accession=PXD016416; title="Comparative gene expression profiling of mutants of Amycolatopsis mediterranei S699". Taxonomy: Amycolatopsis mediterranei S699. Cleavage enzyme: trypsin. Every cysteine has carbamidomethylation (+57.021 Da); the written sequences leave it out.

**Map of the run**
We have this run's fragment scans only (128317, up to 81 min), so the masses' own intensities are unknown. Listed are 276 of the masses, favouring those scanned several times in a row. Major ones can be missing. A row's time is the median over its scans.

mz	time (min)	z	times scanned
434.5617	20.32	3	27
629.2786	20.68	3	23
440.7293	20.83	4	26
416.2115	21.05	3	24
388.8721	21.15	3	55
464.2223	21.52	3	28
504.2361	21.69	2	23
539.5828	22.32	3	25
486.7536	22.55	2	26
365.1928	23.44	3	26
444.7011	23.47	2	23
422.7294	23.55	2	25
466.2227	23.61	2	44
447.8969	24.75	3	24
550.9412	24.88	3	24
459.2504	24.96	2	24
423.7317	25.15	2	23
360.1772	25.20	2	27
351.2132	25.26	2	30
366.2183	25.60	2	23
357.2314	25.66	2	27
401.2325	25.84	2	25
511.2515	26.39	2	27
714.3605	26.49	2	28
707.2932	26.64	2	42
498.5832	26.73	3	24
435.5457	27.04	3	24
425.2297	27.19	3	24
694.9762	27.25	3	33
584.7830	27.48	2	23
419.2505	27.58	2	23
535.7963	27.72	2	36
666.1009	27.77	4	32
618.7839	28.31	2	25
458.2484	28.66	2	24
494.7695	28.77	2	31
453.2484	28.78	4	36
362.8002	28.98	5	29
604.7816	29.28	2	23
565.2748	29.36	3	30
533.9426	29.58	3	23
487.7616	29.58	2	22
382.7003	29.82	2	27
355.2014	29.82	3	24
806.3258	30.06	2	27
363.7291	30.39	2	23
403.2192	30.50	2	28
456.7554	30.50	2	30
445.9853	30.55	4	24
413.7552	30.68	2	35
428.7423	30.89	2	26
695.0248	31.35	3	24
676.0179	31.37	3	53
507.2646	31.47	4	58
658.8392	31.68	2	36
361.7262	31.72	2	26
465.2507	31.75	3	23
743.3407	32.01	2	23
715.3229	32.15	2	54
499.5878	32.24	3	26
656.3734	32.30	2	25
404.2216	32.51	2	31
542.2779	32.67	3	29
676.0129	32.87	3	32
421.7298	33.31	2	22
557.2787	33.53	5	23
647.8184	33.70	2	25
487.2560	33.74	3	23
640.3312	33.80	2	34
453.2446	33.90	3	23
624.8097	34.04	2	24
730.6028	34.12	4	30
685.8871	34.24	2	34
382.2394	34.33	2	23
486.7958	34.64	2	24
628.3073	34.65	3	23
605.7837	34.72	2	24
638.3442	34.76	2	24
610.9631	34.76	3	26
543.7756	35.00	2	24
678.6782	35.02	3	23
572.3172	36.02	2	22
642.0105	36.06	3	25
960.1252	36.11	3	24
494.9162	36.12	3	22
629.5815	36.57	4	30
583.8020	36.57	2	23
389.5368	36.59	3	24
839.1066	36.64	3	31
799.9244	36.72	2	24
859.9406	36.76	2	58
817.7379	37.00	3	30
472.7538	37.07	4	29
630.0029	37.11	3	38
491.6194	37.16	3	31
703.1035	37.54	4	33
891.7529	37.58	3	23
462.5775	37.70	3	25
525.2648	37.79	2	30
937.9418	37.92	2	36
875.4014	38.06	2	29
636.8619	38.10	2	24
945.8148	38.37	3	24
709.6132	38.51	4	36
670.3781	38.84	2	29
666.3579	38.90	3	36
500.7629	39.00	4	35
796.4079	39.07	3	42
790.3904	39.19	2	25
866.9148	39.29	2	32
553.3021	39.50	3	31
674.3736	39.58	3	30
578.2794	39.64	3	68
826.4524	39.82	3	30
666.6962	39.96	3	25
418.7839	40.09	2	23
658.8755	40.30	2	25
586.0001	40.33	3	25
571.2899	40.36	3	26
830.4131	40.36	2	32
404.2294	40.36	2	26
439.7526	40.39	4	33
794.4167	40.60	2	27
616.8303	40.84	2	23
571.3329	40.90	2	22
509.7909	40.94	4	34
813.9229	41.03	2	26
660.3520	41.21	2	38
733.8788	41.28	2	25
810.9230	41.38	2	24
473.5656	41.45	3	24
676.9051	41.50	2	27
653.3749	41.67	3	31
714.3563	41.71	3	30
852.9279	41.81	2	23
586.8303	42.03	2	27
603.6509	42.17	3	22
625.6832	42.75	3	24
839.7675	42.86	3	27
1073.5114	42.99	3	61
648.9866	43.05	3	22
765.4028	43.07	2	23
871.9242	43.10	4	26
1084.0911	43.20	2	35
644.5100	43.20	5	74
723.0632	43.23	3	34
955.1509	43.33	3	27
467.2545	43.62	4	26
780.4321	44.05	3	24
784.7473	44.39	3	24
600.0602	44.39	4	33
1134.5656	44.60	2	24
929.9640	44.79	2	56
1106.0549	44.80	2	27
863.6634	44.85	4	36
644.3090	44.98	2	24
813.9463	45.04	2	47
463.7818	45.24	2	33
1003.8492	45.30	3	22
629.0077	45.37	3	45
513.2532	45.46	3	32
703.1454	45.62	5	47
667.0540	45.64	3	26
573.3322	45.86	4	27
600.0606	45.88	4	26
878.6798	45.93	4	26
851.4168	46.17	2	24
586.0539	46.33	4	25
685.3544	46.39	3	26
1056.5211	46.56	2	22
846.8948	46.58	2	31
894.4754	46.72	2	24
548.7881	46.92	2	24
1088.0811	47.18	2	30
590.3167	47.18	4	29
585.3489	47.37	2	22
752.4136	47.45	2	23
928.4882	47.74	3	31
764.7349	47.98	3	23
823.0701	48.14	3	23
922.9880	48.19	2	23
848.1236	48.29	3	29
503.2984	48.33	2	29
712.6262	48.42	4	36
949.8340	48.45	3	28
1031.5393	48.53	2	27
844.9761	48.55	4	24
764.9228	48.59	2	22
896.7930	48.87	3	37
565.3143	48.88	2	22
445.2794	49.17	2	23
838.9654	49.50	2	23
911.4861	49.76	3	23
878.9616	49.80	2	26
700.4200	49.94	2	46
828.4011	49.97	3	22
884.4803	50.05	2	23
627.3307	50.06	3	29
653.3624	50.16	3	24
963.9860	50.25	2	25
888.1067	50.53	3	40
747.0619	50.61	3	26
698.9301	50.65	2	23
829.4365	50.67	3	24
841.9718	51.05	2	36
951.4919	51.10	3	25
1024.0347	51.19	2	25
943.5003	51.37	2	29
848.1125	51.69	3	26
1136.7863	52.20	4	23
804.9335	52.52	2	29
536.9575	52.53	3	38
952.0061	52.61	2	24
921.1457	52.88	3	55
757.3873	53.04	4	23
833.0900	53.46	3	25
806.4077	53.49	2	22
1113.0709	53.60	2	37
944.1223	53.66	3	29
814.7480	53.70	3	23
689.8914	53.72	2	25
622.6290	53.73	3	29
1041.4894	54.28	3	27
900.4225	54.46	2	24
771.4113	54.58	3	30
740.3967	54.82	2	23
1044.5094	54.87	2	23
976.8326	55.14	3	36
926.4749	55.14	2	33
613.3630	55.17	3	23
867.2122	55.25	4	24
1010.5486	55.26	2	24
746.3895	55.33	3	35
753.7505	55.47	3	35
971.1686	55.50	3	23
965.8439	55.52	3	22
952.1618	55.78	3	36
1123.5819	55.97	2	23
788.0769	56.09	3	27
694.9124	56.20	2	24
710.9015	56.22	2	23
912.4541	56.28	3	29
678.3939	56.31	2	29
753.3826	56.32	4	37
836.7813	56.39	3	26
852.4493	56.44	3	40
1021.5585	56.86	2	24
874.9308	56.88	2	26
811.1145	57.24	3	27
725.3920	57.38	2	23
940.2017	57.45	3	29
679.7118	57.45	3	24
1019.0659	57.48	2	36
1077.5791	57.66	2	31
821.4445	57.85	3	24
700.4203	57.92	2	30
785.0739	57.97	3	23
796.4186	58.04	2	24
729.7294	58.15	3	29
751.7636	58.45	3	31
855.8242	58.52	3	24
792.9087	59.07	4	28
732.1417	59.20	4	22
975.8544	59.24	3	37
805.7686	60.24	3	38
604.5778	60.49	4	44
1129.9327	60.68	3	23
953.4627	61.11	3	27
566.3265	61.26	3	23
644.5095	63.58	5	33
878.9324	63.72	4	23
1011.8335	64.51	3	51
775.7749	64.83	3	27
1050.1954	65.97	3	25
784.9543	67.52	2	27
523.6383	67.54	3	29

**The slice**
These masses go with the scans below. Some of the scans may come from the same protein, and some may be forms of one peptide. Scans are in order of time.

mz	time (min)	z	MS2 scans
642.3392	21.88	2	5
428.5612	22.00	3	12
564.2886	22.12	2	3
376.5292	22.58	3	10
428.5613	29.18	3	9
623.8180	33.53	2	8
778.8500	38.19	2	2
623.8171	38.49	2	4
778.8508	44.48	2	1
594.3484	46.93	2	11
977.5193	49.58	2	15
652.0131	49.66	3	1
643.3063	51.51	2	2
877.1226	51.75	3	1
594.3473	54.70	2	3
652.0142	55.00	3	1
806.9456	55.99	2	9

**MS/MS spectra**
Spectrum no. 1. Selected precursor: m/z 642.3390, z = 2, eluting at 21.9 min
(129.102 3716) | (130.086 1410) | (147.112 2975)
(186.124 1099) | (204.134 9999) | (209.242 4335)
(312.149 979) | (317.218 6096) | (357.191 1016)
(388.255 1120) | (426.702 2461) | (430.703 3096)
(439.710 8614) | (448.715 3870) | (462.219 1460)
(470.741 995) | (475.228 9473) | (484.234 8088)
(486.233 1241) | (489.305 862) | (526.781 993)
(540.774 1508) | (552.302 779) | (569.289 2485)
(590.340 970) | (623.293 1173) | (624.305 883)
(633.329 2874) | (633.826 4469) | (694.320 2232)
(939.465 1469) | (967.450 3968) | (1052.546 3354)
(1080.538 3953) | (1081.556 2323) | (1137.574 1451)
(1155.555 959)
Ranked matches:
1. RAEEHATTALGK: 99%
Source protein: 3-hydroxybutyryl-CoA dehydrogenase (RAM_46290, A0A9R0P7E9)
Peak assignments: y1-H2O (129.10), y1-NH3 (130.09), y1 (147.11), y2-H2O (186.12), y2 (204.13), y3 (317.22), b3 (357.19), y4 (388.26), b8-H2O++ (439.71), b8++ (448.72), b9-H2O++ (475.23), b9++ (484.23), b4 (486.23), y5 (489.31), b10++ (540.77), b11++ (569.29), y6 (590.34), b5 (623.29), prec-H2O++ (633.33), prec-NH3++ (633.83), b6 (694.32), a9 (939.47), b9 (967.45), a10 (1052.55), b10 (1080.54), b11 (1137.57)

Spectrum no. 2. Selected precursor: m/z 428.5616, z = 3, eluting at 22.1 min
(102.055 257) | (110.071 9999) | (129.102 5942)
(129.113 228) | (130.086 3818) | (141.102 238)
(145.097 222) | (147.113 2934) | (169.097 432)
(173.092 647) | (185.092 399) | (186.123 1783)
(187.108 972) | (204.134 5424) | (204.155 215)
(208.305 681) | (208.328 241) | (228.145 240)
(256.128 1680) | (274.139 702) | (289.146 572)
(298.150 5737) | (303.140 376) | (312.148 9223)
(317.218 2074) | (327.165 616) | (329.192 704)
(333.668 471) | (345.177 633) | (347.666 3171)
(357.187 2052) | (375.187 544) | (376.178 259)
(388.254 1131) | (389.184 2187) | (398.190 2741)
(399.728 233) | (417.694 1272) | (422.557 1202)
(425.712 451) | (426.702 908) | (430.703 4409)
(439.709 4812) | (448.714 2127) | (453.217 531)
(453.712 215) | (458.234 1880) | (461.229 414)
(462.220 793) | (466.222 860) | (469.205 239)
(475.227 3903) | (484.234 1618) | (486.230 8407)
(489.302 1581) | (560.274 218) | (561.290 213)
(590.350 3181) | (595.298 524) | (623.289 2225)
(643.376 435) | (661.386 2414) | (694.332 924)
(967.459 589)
The same neutral mass as scan 1, in a different charge state and at about the same time. Recurring here: that scan's b9, b9++, y1, y2, y3, y4, y5 and y6.
Ranked matches:
1. RAEEHATTALGK: 99%
Source protein: 3-hydroxybutyryl-CoA dehydrogenase (RAM_46290, A0A9R0P7E9)
Peak assignments: immonium E (102.06), immonium H (110.07), y1-H2O (129.10), a1 (129.11), y1-NH3 (130.09), AT-CO internal (145.10), y1 (147.11), AT internal (173.09), y2-H2O (186.12), y2-NH3 (187.11), y2 (204.13), b2 (228.15), ATT-H2O internal (256.13), ATT internal (274.14), b5-H2O++ (303.14), b5++ (312.15), y3 (317.22), a3 (329.19), ATTA internal (345.18), b6++ (347.67), b3 (357.19), y4 (388.25), b7-H2O++ (389.18), b7++ (398.19), y8++ (399.73), prec-H2O+++ (422.56), b8-H2O++ (439.71), b8++ (448.71), a4 (458.23), b4-NH3 (469.21), b9-H2O++ (475.23), b9++ (484.23), b4 (486.23), y5 (489.30), b11-H2O++ (560.27), y6 (590.35), a5 (595.30), b5 (623.29), y7-H2O (643.38), y7 (661.39), b6 (694.33), b9 (967.46)

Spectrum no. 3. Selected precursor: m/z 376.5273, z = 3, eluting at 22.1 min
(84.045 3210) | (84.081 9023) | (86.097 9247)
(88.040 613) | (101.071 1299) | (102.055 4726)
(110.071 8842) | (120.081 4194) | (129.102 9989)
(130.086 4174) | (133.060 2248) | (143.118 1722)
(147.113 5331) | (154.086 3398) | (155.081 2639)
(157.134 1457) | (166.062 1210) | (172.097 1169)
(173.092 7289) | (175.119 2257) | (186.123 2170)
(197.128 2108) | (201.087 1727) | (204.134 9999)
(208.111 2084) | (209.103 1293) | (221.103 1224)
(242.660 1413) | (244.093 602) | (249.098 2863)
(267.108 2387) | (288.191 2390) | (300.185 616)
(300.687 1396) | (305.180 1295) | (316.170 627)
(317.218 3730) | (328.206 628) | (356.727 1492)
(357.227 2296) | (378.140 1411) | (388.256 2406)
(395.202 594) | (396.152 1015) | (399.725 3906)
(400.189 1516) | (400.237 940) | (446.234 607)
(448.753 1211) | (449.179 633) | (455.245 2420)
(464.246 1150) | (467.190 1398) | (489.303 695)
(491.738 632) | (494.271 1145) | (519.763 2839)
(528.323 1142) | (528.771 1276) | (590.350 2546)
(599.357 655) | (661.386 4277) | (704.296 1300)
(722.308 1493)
Compared with scan 2, the neutral mass is about 156.10 Da lighter. The peaks in common include that scan's y1, y2, y3, y4, y5, y6, y7 and y8++. Shifted by that mass: scan 2's b3 to 201.09 (b2 here), b5 to 467.19 (b4 here).
Ranked matches:
1. AEEHATTALGK: 99%
Source protein: 3-hydroxybutyryl-CoA dehydrogenase (RAM_46290, A0A9R0P7E9)
Peak assignments: immonium E-H2O (84.05), immonium K-NH3 (84.08), immonium L/I (86.10), immonium E (102.06), immonium H (110.07), y1-H2O (129.10), y1-NH3 (130.09), y1 (147.11), a2 (173.09), y2-H2O (186.12), b2 (201.09), y2 (204.13), HA internal (209.10), EH-H2O internal (249.10), EH internal (267.11), y3 (317.22), EEH-H2O internal (378.14), y4 (388.26), EEH internal (396.15), y8++ (399.73), b4-H2O (449.18), y9-H2O++ (455.25), y9++ (464.25), b4 (467.19), y5 (489.30), y10-H2O++ (519.76), y10++ (528.77), y6 (590.35), y7 (661.39), b7-H2O (722.31)

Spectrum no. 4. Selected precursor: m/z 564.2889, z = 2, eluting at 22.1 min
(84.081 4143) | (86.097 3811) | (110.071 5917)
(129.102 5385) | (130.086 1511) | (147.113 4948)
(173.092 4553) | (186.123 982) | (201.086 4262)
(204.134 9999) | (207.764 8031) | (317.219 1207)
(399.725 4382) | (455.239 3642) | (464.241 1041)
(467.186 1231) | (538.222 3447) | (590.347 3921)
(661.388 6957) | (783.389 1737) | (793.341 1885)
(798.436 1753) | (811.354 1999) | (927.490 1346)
The same neutral mass as scan 3, in a different charge state and at about the same time. Shared peaks include scan 3's b4, y1, y2, y3, y6, y7, y8++ and y9++.
Ranked matches:
1. AEEHATTALGK: 99%
Source protein: 3-hydroxybutyryl-CoA dehydrogenase (RAM_46290, A0A9R0P7E9)
Peak assignments: immonium K-NH3 (84.08), immonium L/I (86.10), immonium H (110.07), y1-H2O (129.10), y1-NH3 (130.09), y1 (147.11), a2 (173.09), y2-H2O (186.12), b2 (201.09), y2 (204.13), y3 (317.22), y8++ (399.73), y9-H2O++ (455.24), y9++ (464.24), b4 (467.19), b5 (538.22), y6 (590.35), y7 (661.39), b8-H2O (793.34), y8 (798.44), b8 (811.35), y9 (927.49)

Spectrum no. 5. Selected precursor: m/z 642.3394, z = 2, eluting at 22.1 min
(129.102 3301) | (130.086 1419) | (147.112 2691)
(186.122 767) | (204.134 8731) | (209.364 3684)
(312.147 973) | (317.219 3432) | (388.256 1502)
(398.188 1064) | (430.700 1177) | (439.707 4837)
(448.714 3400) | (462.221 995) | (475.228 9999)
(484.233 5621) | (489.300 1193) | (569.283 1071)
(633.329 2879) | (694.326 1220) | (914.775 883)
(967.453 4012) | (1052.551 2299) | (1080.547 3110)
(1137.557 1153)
Same precursor as scan 1 and at about the same time. Shared peaks include scan 1's b10, b11, b11++, y1, y2, y3, y4 and y5.
Ranked matches:
1. RAEEHATTALGK: 99%
Source protein: 3-hydroxybutyryl-CoA dehydrogenase (RAM_46290, A0A9R0P7E9)
Peak assignments: y1-H2O (129.10), y1-NH3 (130.09), y1 (147.11), y2-H2O (186.12), y2 (204.13), y3 (317.22), y4 (388.26), b7++ (398.19), b8-H2O++ (439.71), b8++ (448.71), b9-H2O++ (475.23), b9++ (484.23), y5 (489.30), b11++ (569.28), prec-H2O++ (633.33), b6 (694.33), b9 (967.45), a10 (1052.55), b10 (1080.55), b11 (1137.56)

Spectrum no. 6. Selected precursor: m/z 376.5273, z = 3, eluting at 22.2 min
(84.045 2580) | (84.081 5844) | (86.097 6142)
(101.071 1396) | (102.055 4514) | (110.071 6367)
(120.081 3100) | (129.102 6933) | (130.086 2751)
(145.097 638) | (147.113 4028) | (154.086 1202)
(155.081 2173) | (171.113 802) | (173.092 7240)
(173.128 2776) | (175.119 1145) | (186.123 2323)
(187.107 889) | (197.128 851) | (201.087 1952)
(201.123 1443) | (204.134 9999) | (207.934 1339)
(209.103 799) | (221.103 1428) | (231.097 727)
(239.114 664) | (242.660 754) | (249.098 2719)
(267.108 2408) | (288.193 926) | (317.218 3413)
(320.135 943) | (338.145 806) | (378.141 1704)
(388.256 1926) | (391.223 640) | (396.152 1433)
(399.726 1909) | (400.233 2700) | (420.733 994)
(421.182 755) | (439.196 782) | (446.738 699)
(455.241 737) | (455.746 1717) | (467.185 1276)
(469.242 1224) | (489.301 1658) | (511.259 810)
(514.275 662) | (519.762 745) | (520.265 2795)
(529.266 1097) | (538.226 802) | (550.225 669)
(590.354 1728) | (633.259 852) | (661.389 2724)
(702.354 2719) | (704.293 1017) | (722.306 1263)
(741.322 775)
Same precursor as scan 3 and at about the same time. The peaks in common include that scan's y1, y2, y3, y4, y5, y6, y7 and y8++.
Ranked matches:
1. AEEHATTALGK: 99%
Source protein: 3-hydroxybutyryl-CoA dehydrogenase (RAM_46290, A0A9R0P7E9)
Peak assignments: immonium E-H2O (84.05), immonium K-NH3 (84.08), immonium L/I (86.10), immonium E (102.06), immonium H (110.07), y1-H2O (129.10), y1-NH3 (130.09), y1 (147.11), LG internal (171.11), a2 (173.09), y2-H2O (186.12), y2-NH3 (187.11), b2 (201.09), y2 (204.13), HA internal (209.10), EH-CO internal (239.11), EH-H2O internal (249.10), EH internal (267.11), y3 (317.22), b6++ (320.14), EHA internal (338.15), EEH-H2O internal (378.14), y4 (388.26), EEH internal (396.15), y8++ (399.73), a4 (439.20), y9-H2O++ (455.24), b4 (467.19), y5 (489.30), y10-H2O++ (519.76), b5 (538.23), y6 (590.35), y7 (661.39), b7-H2O (722.31)

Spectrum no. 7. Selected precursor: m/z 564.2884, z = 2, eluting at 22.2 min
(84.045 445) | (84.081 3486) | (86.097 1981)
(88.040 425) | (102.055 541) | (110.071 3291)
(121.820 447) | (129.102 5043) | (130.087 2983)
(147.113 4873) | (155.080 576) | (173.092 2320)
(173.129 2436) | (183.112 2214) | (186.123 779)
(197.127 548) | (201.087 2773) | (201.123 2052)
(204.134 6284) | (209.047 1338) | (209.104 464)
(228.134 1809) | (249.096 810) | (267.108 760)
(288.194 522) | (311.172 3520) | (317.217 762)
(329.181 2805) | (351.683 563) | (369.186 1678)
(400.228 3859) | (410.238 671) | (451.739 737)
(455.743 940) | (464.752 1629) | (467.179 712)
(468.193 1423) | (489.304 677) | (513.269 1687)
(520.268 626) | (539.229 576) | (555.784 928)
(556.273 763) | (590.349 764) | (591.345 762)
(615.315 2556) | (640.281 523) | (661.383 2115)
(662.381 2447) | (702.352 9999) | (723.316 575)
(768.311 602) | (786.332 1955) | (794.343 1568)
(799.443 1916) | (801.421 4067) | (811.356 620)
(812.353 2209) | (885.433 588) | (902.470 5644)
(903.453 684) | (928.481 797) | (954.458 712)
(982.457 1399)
Same precursor as scan 4 and at about the same time. Shared peaks include scan 4's b2, b8, y1, y2, y3, y6 and y7.
Ranked matches:
1. AEEHATTALGK: 99%
Source protein: 3-hydroxybutyryl-CoA dehydrogenase (RAM_46290, A0A9R0P7E9)
Peak assignments: immonium E-H2O (84.05), immonium K-NH3 (84.08), immonium L/I (86.10), immonium E (102.06), immonium H (110.07), y1-H2O (129.10), y1-NH3 (130.09), y1 (147.11), a2 (173.09), y2-H2O (186.12), b2 (201.09), y2 (204.13), y3 (317.22), y5 (489.30), y6 (590.35), y7 (661.38), b8 (811.36)

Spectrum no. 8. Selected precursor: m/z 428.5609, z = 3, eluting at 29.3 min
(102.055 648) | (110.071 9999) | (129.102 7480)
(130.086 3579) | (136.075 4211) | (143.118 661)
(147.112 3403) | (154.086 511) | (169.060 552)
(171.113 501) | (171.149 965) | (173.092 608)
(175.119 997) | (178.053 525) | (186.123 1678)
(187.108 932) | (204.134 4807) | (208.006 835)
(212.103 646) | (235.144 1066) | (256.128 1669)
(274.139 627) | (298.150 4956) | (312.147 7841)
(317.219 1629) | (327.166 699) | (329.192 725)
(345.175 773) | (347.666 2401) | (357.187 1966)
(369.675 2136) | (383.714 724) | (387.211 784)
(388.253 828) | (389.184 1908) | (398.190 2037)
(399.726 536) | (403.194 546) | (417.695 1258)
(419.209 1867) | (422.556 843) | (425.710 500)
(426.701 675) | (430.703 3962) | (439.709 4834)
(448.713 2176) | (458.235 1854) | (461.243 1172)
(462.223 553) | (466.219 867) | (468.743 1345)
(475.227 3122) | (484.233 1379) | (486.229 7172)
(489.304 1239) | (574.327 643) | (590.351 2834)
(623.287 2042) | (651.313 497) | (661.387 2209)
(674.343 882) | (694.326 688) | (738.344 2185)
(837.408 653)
The same precursor as scan 2, but 7 min later. Shared peaks include scan 2's y1, y2, y3, y4, y5, y6, y7 and y8++.
Ranked matches:
1. RAEEHATTALGK: 99%
Source protein: 3-hydroxybutyryl-CoA dehydrogenase (RAM_46290, A0A9R0P7E9)
Peak assignments: immonium E (102.06), immonium H (110.07), y1-H2O (129.10), y1-NH3 (130.09), LG-CO internal (143.12), y1 (147.11), LG internal (171.11), AT internal (173.09), y2-H2O (186.12), y2-NH3 (187.11), y2 (204.13), ATT-H2O internal (256.13), ATT internal (274.14), b5++ (312.15), y3 (317.22), a3 (329.19), ATTA internal (345.18), b6++ (347.67), b3 (357.19), y4 (388.25), b7-H2O++ (389.18), b7++ (398.19), y8++ (399.73), prec-H2O+++ (422.56), b8-H2O++ (439.71), b8++ (448.71), a4 (458.24), b9-H2O++ (475.23), b9++ (484.23), b4 (486.23), y5 (489.30), y6 (590.35), b5 (623.29), y7 (661.39), b6 (694.33)

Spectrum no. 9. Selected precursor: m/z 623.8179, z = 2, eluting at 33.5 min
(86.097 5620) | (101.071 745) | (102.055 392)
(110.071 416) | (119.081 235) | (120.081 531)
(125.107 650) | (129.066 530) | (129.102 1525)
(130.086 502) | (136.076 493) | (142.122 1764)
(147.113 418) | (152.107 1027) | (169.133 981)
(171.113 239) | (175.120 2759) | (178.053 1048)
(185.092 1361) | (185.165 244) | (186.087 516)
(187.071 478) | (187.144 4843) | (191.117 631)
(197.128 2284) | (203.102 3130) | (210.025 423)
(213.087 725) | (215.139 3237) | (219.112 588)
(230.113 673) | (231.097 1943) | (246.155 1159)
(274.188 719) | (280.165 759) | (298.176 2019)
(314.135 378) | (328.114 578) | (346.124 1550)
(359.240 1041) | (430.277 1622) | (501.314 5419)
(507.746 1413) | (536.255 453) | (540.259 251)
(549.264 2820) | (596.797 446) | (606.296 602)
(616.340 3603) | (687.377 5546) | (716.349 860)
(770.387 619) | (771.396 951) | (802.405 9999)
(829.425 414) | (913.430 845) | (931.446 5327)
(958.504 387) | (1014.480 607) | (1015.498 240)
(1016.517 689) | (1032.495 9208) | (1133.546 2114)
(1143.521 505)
Ranked matches:
1. LTTEDADAALAR: 99%
Source protein: 3-hydroxybutyryl-CoA dehydrogenase (RAM_46290, A0A9R0P7E9)
Peak assignments: immonium L/I (86.10), immonium E (102.06), y1 (175.12), TT-H2O internal (185.09), DA internal (187.07), a2 (187.14), b2-H2O (197.13), TT internal (203.10), TE-H2O internal (213.09), b2 (215.14), TE internal (231.10), y2 (246.16), b3-H2O (298.18), TED-H2O internal (328.11), TED internal (346.12), y3 (359.24), y4 (430.28), y5 (501.31), y10-H2O++ (507.75), y6 (616.34), y7 (687.38), y8 (802.41), y9-H2O (913.43), y9 (931.45), y10-H2O (1014.48), y10 (1032.50), y11 (1133.55)

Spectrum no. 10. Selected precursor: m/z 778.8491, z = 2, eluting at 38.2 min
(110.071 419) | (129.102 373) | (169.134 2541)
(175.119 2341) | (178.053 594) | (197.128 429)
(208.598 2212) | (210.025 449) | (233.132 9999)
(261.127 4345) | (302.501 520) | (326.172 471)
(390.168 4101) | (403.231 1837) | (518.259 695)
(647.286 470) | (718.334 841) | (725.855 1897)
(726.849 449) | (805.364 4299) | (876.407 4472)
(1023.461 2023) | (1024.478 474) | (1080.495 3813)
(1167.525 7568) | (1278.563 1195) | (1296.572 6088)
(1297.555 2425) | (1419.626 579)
Ranked matches:
1. M[Oxidation]IESGFASAEDIDR: 99%
Source protein: 3-hydroxybutyryl-CoA dehydrogenase (RAM_46290, A0A9R0P7E9)
Peak assignments: y1 (175.12), b2-CH4SO (197.13), a2 (233.13), b2 (261.13), b3-CH4SO (326.17), b3 (390.17), y3 (403.23), y4 (518.26), y6 (718.33), y7 (805.36), y8 (876.41), y9 (1023.46), y10 (1080.50), y11 (1167.53), y12-H2O (1278.56), y12 (1296.57)

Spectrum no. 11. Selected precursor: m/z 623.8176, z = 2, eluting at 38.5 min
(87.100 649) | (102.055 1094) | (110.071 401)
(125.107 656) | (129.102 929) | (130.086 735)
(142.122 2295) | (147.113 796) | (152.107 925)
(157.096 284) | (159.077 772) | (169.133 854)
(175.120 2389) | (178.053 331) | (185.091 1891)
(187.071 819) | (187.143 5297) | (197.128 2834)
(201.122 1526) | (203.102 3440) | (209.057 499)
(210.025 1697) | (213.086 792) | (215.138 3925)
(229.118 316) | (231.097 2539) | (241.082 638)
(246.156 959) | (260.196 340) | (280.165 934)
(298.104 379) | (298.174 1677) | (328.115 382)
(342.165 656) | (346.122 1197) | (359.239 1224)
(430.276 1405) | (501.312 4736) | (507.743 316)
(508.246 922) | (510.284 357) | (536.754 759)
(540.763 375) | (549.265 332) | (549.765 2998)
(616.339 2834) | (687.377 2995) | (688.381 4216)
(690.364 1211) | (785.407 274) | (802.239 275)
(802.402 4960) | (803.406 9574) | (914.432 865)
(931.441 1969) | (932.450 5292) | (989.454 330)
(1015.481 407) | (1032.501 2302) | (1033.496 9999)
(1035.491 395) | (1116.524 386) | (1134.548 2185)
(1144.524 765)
Same precursor as scan 9, but 5 min later. Recurring here: scan 9's y3, y4, y5, y6, y7, y8, y9 and y10.
Ranked matches:
1. LTTEDADAALAR: 99%
Source protein: 3-hydroxybutyryl-CoA dehydrogenase (RAM_46290, A0A9R0P7E9)
Peak assignments: immonium E (102.06), y1 (175.12), a2 (187.14), b2-H2O (197.13), b2 (215.14), y2 (246.16), b3-H2O (298.17), TED-H2O internal (328.12), TED internal (346.12), y3 (359.24), y4 (430.28), y5 (501.31), y10-H2O++ (507.74), y6 (616.34), y7 (687.38), y8 (802.40), y9 (931.44), y10 (1032.50)

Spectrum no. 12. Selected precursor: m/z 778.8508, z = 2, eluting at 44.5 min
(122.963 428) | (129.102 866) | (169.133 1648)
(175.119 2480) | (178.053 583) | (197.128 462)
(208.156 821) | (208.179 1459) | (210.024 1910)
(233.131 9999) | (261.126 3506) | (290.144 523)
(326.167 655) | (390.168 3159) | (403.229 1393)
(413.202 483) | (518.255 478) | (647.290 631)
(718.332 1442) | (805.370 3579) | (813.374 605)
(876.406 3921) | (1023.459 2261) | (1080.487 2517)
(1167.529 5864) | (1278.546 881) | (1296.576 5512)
The same precursor as scan 10, but 6 min later. Shared peaks include scan 10's y4, y6, y7, y8, y9, y10, y11 and y12.
Ranked matches:
1. M[Oxidation]IESGFASAEDIDR: 99%
Source protein: 3-hydroxybutyryl-CoA dehydrogenase (RAM_46290, A0A9R0P7E9)
Peak assignments: y1 (175.12), b2-CH4SO (197.13), a2 (233.13), b2 (261.13), y2 (290.14), b3-CH4SO (326.17), b3 (390.17), y3 (403.23), b4-CH4SO (413.20), y4 (518.26), y5 (647.29), y6 (718.33), y7 (805.37), y8 (876.41), y9 (1023.46), y10 (1080.49), y11 (1167.53), y12-H2O (1278.55), y12 (1296.58)

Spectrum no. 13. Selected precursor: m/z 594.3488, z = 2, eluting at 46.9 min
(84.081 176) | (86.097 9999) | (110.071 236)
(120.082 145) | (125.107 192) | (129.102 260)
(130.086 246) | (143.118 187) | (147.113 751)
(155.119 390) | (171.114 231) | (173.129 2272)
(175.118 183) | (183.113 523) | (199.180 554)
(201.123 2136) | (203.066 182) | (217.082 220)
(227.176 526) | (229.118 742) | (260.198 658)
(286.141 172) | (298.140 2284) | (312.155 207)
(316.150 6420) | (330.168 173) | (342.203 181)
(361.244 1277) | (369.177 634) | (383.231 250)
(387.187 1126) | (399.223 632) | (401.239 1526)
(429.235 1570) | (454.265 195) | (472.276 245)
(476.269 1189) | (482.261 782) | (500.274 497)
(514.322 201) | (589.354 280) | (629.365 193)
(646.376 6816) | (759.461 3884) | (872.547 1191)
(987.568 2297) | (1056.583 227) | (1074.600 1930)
Ranked matches:
1. LSDLIGLDTIK: 99%
Source protein: 3-hydroxybutyryl-CoA dehydrogenase (RAM_46290, A0A9R0P7E9)
Peak assignments: immonium K-NH3 (84.08), immonium L/I (86.10), y1-H2O (129.10), y1-NH3 (130.09), IG-CO internal (143.12), y1 (147.11), IG internal (171.11), a2 (173.13), b2-H2O (183.11), LI-CO internal (199.18), b2 (201.12), SD internal (203.07), DT internal (217.08), LI internal (227.18), DL internal (229.12), y2 (260.20), GLD internal (286.14), b3-H2O (298.14), LDT-H2O internal (312.16), b3 (316.15), LDT internal (330.17), DLI internal (342.20), y3 (361.24), GLDT internal (387.19), DLIG internal (399.22), a4 (401.24), b4 (429.24), y4 (476.27), y5 (589.35), y6 (646.38), y7 (759.46), y8 (872.55), y9 (987.57), y10-H2O (1056.58), y10 (1074.60)

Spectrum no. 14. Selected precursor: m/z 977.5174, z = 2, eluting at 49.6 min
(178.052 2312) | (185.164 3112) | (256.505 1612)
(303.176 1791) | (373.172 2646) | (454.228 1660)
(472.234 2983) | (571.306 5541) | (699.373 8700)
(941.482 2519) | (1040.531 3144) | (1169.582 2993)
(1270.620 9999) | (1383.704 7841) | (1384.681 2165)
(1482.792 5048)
Ranked matches:
1. SGLDVVITEVNQPALDAGR: 99%
Source protein: 3-hydroxybutyryl-CoA dehydrogenase (RAM_46290, A0A9R0P7E9)
Peak assignments: y3 (303.18), b4 (373.17), b5-H2O (454.23), b5 (472.23), b6 (571.31), y7 (699.37), y9 (941.48), y10 (1040.53), y11 (1169.58), y12 (1270.62), y13 (1383.70), y14 (1482.79)

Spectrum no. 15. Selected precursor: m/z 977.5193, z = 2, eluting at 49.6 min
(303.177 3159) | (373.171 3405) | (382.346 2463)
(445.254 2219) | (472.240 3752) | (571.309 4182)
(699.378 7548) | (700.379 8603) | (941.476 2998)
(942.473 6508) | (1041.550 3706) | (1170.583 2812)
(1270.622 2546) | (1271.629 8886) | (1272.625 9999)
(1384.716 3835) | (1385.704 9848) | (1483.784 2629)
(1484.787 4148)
Same precursor as scan 14 and at about the same time. Shared peaks include scan 14's b4, b5, b6, y3, y7 and y9.
Ranked matches:
1. SGLDVVITEVNQPALDAGR: 90%
Source protein: 3-hydroxybutyryl-CoA dehydrogenase (RAM_46290, A0A9R0P7E9)
Peak assignments: y3 (303.18), b4 (373.17), b5 (472.24), b6 (571.31), y7 (699.38), y9 (941.48)

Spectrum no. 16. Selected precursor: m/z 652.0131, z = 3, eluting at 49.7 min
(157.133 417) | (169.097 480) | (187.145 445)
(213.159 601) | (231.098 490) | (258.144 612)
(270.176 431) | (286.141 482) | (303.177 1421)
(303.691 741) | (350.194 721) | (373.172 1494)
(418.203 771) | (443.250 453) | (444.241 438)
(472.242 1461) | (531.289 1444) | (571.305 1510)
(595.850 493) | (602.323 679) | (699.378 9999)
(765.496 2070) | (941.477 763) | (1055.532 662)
Same neutral mass as scan 14, at another charge and at about the same time. The peaks in common include scan 14's b4, b5, b6, y3, y7 and y9.
Ranked matches:
1. SGLDVVITEVNQPALDAGR: 99%
Source protein: 3-hydroxybutyryl-CoA dehydrogenase (RAM_46290, A0A9R0P7E9)
Peak assignments: PA internal (169.10), VI internal (213.16), TE internal (231.10), b3 (258.14), GLD internal (286.14), y3 (303.18), y7++ (350.19), b4 (373.17), y4 (418.20), VITE internal (443.25), b5 (472.24), y5 (531.29), b6 (571.31), y6 (602.32), y7 (699.38), y9 (941.48)

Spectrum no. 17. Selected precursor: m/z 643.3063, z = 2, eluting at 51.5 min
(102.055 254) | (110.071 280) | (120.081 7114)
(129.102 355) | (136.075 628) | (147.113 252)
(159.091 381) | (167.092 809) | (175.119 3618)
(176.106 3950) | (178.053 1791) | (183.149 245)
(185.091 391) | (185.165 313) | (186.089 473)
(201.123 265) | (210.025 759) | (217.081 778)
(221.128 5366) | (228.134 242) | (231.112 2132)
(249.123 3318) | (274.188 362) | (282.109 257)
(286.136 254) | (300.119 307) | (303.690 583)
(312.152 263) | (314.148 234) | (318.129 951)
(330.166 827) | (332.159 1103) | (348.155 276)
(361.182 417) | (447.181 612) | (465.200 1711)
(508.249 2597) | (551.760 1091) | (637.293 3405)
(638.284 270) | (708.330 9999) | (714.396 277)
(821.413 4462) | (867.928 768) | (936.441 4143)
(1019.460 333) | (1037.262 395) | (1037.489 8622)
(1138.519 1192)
Ranked matches:
1. FTTDIAEFADR: 99%
Source protein: 3-hydroxybutyryl-CoA dehydrogenase (RAM_46290, A0A9R0P7E9)
Peak assignments: immonium E (102.06), immonium F (120.08), y1 (175.12), TD internal (217.08), a2 (221.13), b2-H2O (231.11), b2 (249.12), TTD-H2O internal (300.12), TTD internal (318.13), TDI internal (330.17), b3-H2O (332.16), AEF internal (348.16), y3 (361.18), b4 (465.20), y4 (508.25), y5 (637.29), y6 (708.33), y7 (821.41), y8 (936.44), y9 (1037.49)

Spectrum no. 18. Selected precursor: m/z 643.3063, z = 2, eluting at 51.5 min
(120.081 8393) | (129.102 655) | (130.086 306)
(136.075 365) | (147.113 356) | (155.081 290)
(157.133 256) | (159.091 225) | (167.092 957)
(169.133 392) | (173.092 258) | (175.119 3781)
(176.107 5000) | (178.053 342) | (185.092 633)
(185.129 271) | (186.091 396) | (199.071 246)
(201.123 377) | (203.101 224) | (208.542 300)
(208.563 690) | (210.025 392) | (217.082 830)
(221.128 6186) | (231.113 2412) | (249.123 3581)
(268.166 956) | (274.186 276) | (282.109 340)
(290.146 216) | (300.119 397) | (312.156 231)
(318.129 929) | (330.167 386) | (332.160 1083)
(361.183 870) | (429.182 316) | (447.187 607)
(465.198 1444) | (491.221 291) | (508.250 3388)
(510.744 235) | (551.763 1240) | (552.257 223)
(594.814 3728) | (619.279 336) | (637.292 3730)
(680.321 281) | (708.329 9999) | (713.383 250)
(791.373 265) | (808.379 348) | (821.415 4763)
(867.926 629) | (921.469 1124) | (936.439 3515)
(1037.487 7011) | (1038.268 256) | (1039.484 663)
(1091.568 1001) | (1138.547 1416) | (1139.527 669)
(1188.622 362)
The same precursor as scan 17 and at about the same time. The peaks in common include scan 17's y1, y3, y4, y5, y6, y7, y8 and y9.
Ranked matches:
1. FTTDIAEFADR: 99%
Source protein: 3-hydroxybutyryl-CoA dehydrogenase (RAM_46290, A0A9R0P7E9)
Peak assignments: immonium F (120.08), IA-CO internal (157.13), y1 (175.12), TT-H2O internal (185.09), IA internal (185.13), TD-H2O internal (199.07), TT internal (203.10), TD internal (217.08), a2 (221.13), b2-H2O (231.11), b2 (249.12), y2 (290.15), TTD-H2O internal (300.12), TDI-H2O internal (312.16), TTD internal (318.13), TDI internal (330.17), b3-H2O (332.16), y3 (361.18), b4-H2O (447.19), b4 (465.20), y4-NH3 (491.22), y4 (508.25), y5-H2O (619.28), y5 (637.29), y6 (708.33), y7 (821.42), y8 (936.44), y9 (1037.49), y10 (1138.55)

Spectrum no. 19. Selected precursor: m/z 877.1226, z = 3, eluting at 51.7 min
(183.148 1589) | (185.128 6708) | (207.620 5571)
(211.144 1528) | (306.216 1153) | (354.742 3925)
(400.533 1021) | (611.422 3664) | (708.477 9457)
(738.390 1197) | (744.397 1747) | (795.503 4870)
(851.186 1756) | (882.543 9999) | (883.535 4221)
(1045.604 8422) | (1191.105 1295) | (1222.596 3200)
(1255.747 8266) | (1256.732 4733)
Ranked matches:
1. AIADSM[Oxidation]YAEFKEPLYSSPPLLLR with an M+2 precursor: 90%
Source protein: 3-hydroxybutyryl-CoA dehydrogenase (RAM_46290, A0A9R0P7E9)
Peak assignments: PL-CO internal (183.15), b2 (185.13), PL internal (211.14), y5++ (306.22), y6++ (354.74), y5 (611.42), y6 (708.48), y7 (795.50), y8 (882.54), y9 (1045.60), y11 (1255.75)

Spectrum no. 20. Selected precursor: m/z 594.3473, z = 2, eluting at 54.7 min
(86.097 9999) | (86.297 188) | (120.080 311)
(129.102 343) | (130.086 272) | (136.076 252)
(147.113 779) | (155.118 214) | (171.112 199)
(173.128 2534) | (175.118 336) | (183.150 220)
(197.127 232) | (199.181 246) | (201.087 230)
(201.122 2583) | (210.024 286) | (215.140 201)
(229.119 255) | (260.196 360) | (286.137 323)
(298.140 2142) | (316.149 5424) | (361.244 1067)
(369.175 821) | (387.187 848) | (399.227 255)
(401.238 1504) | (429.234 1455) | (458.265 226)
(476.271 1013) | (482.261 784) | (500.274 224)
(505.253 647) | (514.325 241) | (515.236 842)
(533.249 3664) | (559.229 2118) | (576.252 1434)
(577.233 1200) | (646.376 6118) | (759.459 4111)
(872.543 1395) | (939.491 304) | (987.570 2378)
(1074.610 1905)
Same precursor as scan 13, but 8 min later. Shared peaks include scan 13's y2, y3, y4, y6, y7, y8, y9 and y10.
Ranked matches:
1. LSDLIGLDTIK: 99%
Source protein: 3-hydroxybutyryl-CoA dehydrogenase (RAM_46290, A0A9R0P7E9)
Peak assignments: immonium L/I (86.10), y1-H2O (129.10), y1-NH3 (130.09), y1 (147.11), IG internal (171.11), a2 (173.13), TI-H2O internal (197.13), b2 (201.12), TI internal (215.14), DL internal (229.12), y2 (260.20), GLD internal (286.14), b3-H2O (298.14), b3 (316.15), y3 (361.24), GLDT internal (387.19), a4 (401.24), b4 (429.23), y4 (476.27), y6 (646.38), y7 (759.46), y8 (872.54), y9 (987.57), y10 (1074.61)

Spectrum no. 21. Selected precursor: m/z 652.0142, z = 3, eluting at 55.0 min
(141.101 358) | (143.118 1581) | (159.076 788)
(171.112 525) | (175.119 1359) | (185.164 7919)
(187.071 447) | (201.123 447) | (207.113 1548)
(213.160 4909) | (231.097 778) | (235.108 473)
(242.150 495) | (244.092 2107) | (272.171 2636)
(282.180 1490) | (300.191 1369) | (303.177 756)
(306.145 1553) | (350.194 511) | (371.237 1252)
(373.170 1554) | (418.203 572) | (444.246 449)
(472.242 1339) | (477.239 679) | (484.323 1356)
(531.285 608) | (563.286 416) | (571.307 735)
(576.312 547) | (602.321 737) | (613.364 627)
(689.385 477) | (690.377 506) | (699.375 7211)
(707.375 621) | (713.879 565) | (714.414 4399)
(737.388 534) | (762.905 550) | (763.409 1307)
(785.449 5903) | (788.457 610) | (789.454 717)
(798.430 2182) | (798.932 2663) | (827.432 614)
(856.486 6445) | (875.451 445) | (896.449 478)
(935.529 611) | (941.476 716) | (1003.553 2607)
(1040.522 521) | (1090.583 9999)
The same neutral mass as scan 14, in a different charge state, but 5 min later. Recurring here: scan 14's b4, b5, b6, y3, y7 and y9.
Ranked matches:
1. SGLDVVITEVNQPALDAGR: 99%
Source protein: 3-hydroxybutyryl-CoA dehydrogenase (RAM_46290, A0A9R0P7E9)
Peak assignments: y1 (175.12), PAL internal (282.18), y3 (303.18), y7++ (350.19), b4 (373.17), y4 (418.20), a5 (444.25), b5 (472.24), y5 (531.29), b6 (571.31), y6 (602.32), y7 (699.38), b8 (785.45), y8 (827.43), y9 (941.48)
Probably mixed in: DAGIAVGDIDHVVLVGGSTR/3 at m/z 651.01, with b2 (187.07), b3 (244.09), y5 (477.24), y6 (576.31), y8 (788.46)

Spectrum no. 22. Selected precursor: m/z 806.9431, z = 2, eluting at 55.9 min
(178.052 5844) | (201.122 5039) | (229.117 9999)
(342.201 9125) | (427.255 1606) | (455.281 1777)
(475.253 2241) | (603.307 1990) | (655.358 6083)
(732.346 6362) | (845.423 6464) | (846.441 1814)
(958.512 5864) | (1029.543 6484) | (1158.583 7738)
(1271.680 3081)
Ranked matches:
1. DLIIEAILEQEQAK: 99%
Source protein: 3-hydroxybutyryl-CoA dehydrogenase (RAM_46290, A0A9R0P7E9)
Peak assignments: a2 (201.12), b2 (229.12), b3 (342.20), IIEA internal (427.26), b4 (455.28), y4 (475.25), y5 (603.31), b6 (655.36), y6 (732.35), y7 (845.42), y8 (958.51), y9 (1029.54), y10 (1158.58), y11 (1271.68)

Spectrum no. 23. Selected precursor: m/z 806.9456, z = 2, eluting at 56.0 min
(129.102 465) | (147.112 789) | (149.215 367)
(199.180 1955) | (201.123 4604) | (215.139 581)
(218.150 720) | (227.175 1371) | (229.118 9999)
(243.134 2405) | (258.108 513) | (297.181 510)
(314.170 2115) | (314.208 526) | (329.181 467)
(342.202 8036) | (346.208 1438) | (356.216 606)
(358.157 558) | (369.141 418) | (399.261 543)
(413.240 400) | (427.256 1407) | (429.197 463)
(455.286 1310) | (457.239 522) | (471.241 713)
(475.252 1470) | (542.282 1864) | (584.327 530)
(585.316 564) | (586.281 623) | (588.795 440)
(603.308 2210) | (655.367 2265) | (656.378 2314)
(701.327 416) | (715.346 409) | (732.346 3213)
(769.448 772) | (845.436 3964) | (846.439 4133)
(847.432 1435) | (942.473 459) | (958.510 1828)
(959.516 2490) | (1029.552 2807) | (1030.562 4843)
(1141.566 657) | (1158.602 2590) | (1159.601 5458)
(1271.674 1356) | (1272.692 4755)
Same precursor as scan 22 and at about the same time. Recurring here: that scan's y4, y5, y6, y7, y8, y9, y10 and y11.
Ranked matches:
1. DLIIEAILEQEQAK: 99%
Source protein: 3-hydroxybutyryl-CoA dehydrogenase (RAM_46290, A0A9R0P7E9)
Peak assignments: y1-H2O (129.10), y1 (147.11), LI-CO internal (199.18), a2 (201.12), IE-CO internal (215.14), y2 (218.15), LI internal (227.18), b2 (229.12), IE internal (243.13), EQ internal (258.11), IEA internal (314.17), a3 (314.21), y3-NH3 (329.18), b3 (342.20), y3 (346.21), IIE internal (356.22), IIEA internal (427.26), b4 (455.29), y4-H2O (457.24), y4 (475.25), b5 (584.33), y5-NH3 (586.28), y5 (603.31), b6 (655.37), y6 (732.35), y7 (845.44), y7 M+1 (846.44), y8 (958.51), y9 (1029.55), y10-NH3 (1141.57), y10 (1158.60), y11 (1271.67)

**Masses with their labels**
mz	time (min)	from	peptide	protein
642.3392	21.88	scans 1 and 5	RAEEHATTALGK	3-hydroxybutyryl-CoA dehydrogenase (A0A9R0P7E9)
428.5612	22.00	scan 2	RAEEHATTALGK	3-hydroxybutyryl-CoA dehydrogenase (A0A9R0P7E9)
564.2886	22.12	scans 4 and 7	AEEHATTALGK	3-hydroxybutyryl-CoA dehydrogenase (A0A9R0P7E9)
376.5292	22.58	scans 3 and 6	AEEHATTALGK	3-hydroxybutyryl-CoA dehydrogenase (A0A9R0P7E9)
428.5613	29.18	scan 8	RAEEHATTALGK	3-hydroxybutyryl-CoA dehydrogenase (A0A9R0P7E9)
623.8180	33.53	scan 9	LTTEDADAALAR	3-hydroxybutyryl-CoA dehydrogenase (A0A9R0P7E9)
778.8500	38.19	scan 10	M[Oxidation]IESGFASAEDIDR	3-hydroxybutyryl-CoA dehydrogenase (A0A9R0P7E9)
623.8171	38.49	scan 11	LTTEDADAALAR	3-hydroxybutyryl-CoA dehydrogenase (A0A9R0P7E9)
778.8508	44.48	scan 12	M[Oxidation]IESGFASAEDIDR	3-hydroxybutyryl-CoA dehydrogenase (A0A9R0P7E9)
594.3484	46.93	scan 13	LSDLIGLDTIK	3-hydroxybutyryl-CoA dehydrogenase (A0A9R0P7E9)
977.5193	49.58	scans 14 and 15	SGLDVVITEVNQPALDAGR	3-hydroxybutyryl-CoA dehydrogenase (A0A9R0P7E9)
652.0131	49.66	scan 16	SGLDVVITEVNQPALDAGR	3-hydroxybutyryl-CoA dehydrogenase (A0A9R0P7E9)
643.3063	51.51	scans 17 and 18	FTTDIAEFADR	3-hydroxybutyryl-CoA dehydrogenase (A0A9R0P7E9)
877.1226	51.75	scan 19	AIADSM[Oxidation]YAEFKEPLYSSPPLLLR with an M+2 precursor	3-hydroxybutyryl-CoA dehydrogenase (A0A9R0P7E9)
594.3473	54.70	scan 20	LSDLIGLDTIK	3-hydroxybutyryl-CoA dehydrogenase (A0A9R0P7E9)
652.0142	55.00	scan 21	SGLDVVITEVNQPALDAGR	3-hydroxybutyryl-CoA dehydrogenase (A0A9R0P7E9)
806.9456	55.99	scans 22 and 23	DLIIEAILEQEQAK	3-hydroxybutyryl-CoA dehydrogenase (A0A9R0P7E9)

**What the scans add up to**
- Scans 1, 2, 3, 4, 5, 6, 7, 8, 9, 10, 11, 12, 13, 14, 15, 16, 17, 18, 19, 20, 21, 22 and 23: 9 peptides of 3-hydroxybutyryl-CoA dehydrogenase (RAM_46290, A0A9R0P7E9). These scans cover residues 12-30, 46-57, 60-84, 154-165, 192-205 and 220-253 of its 272 residues.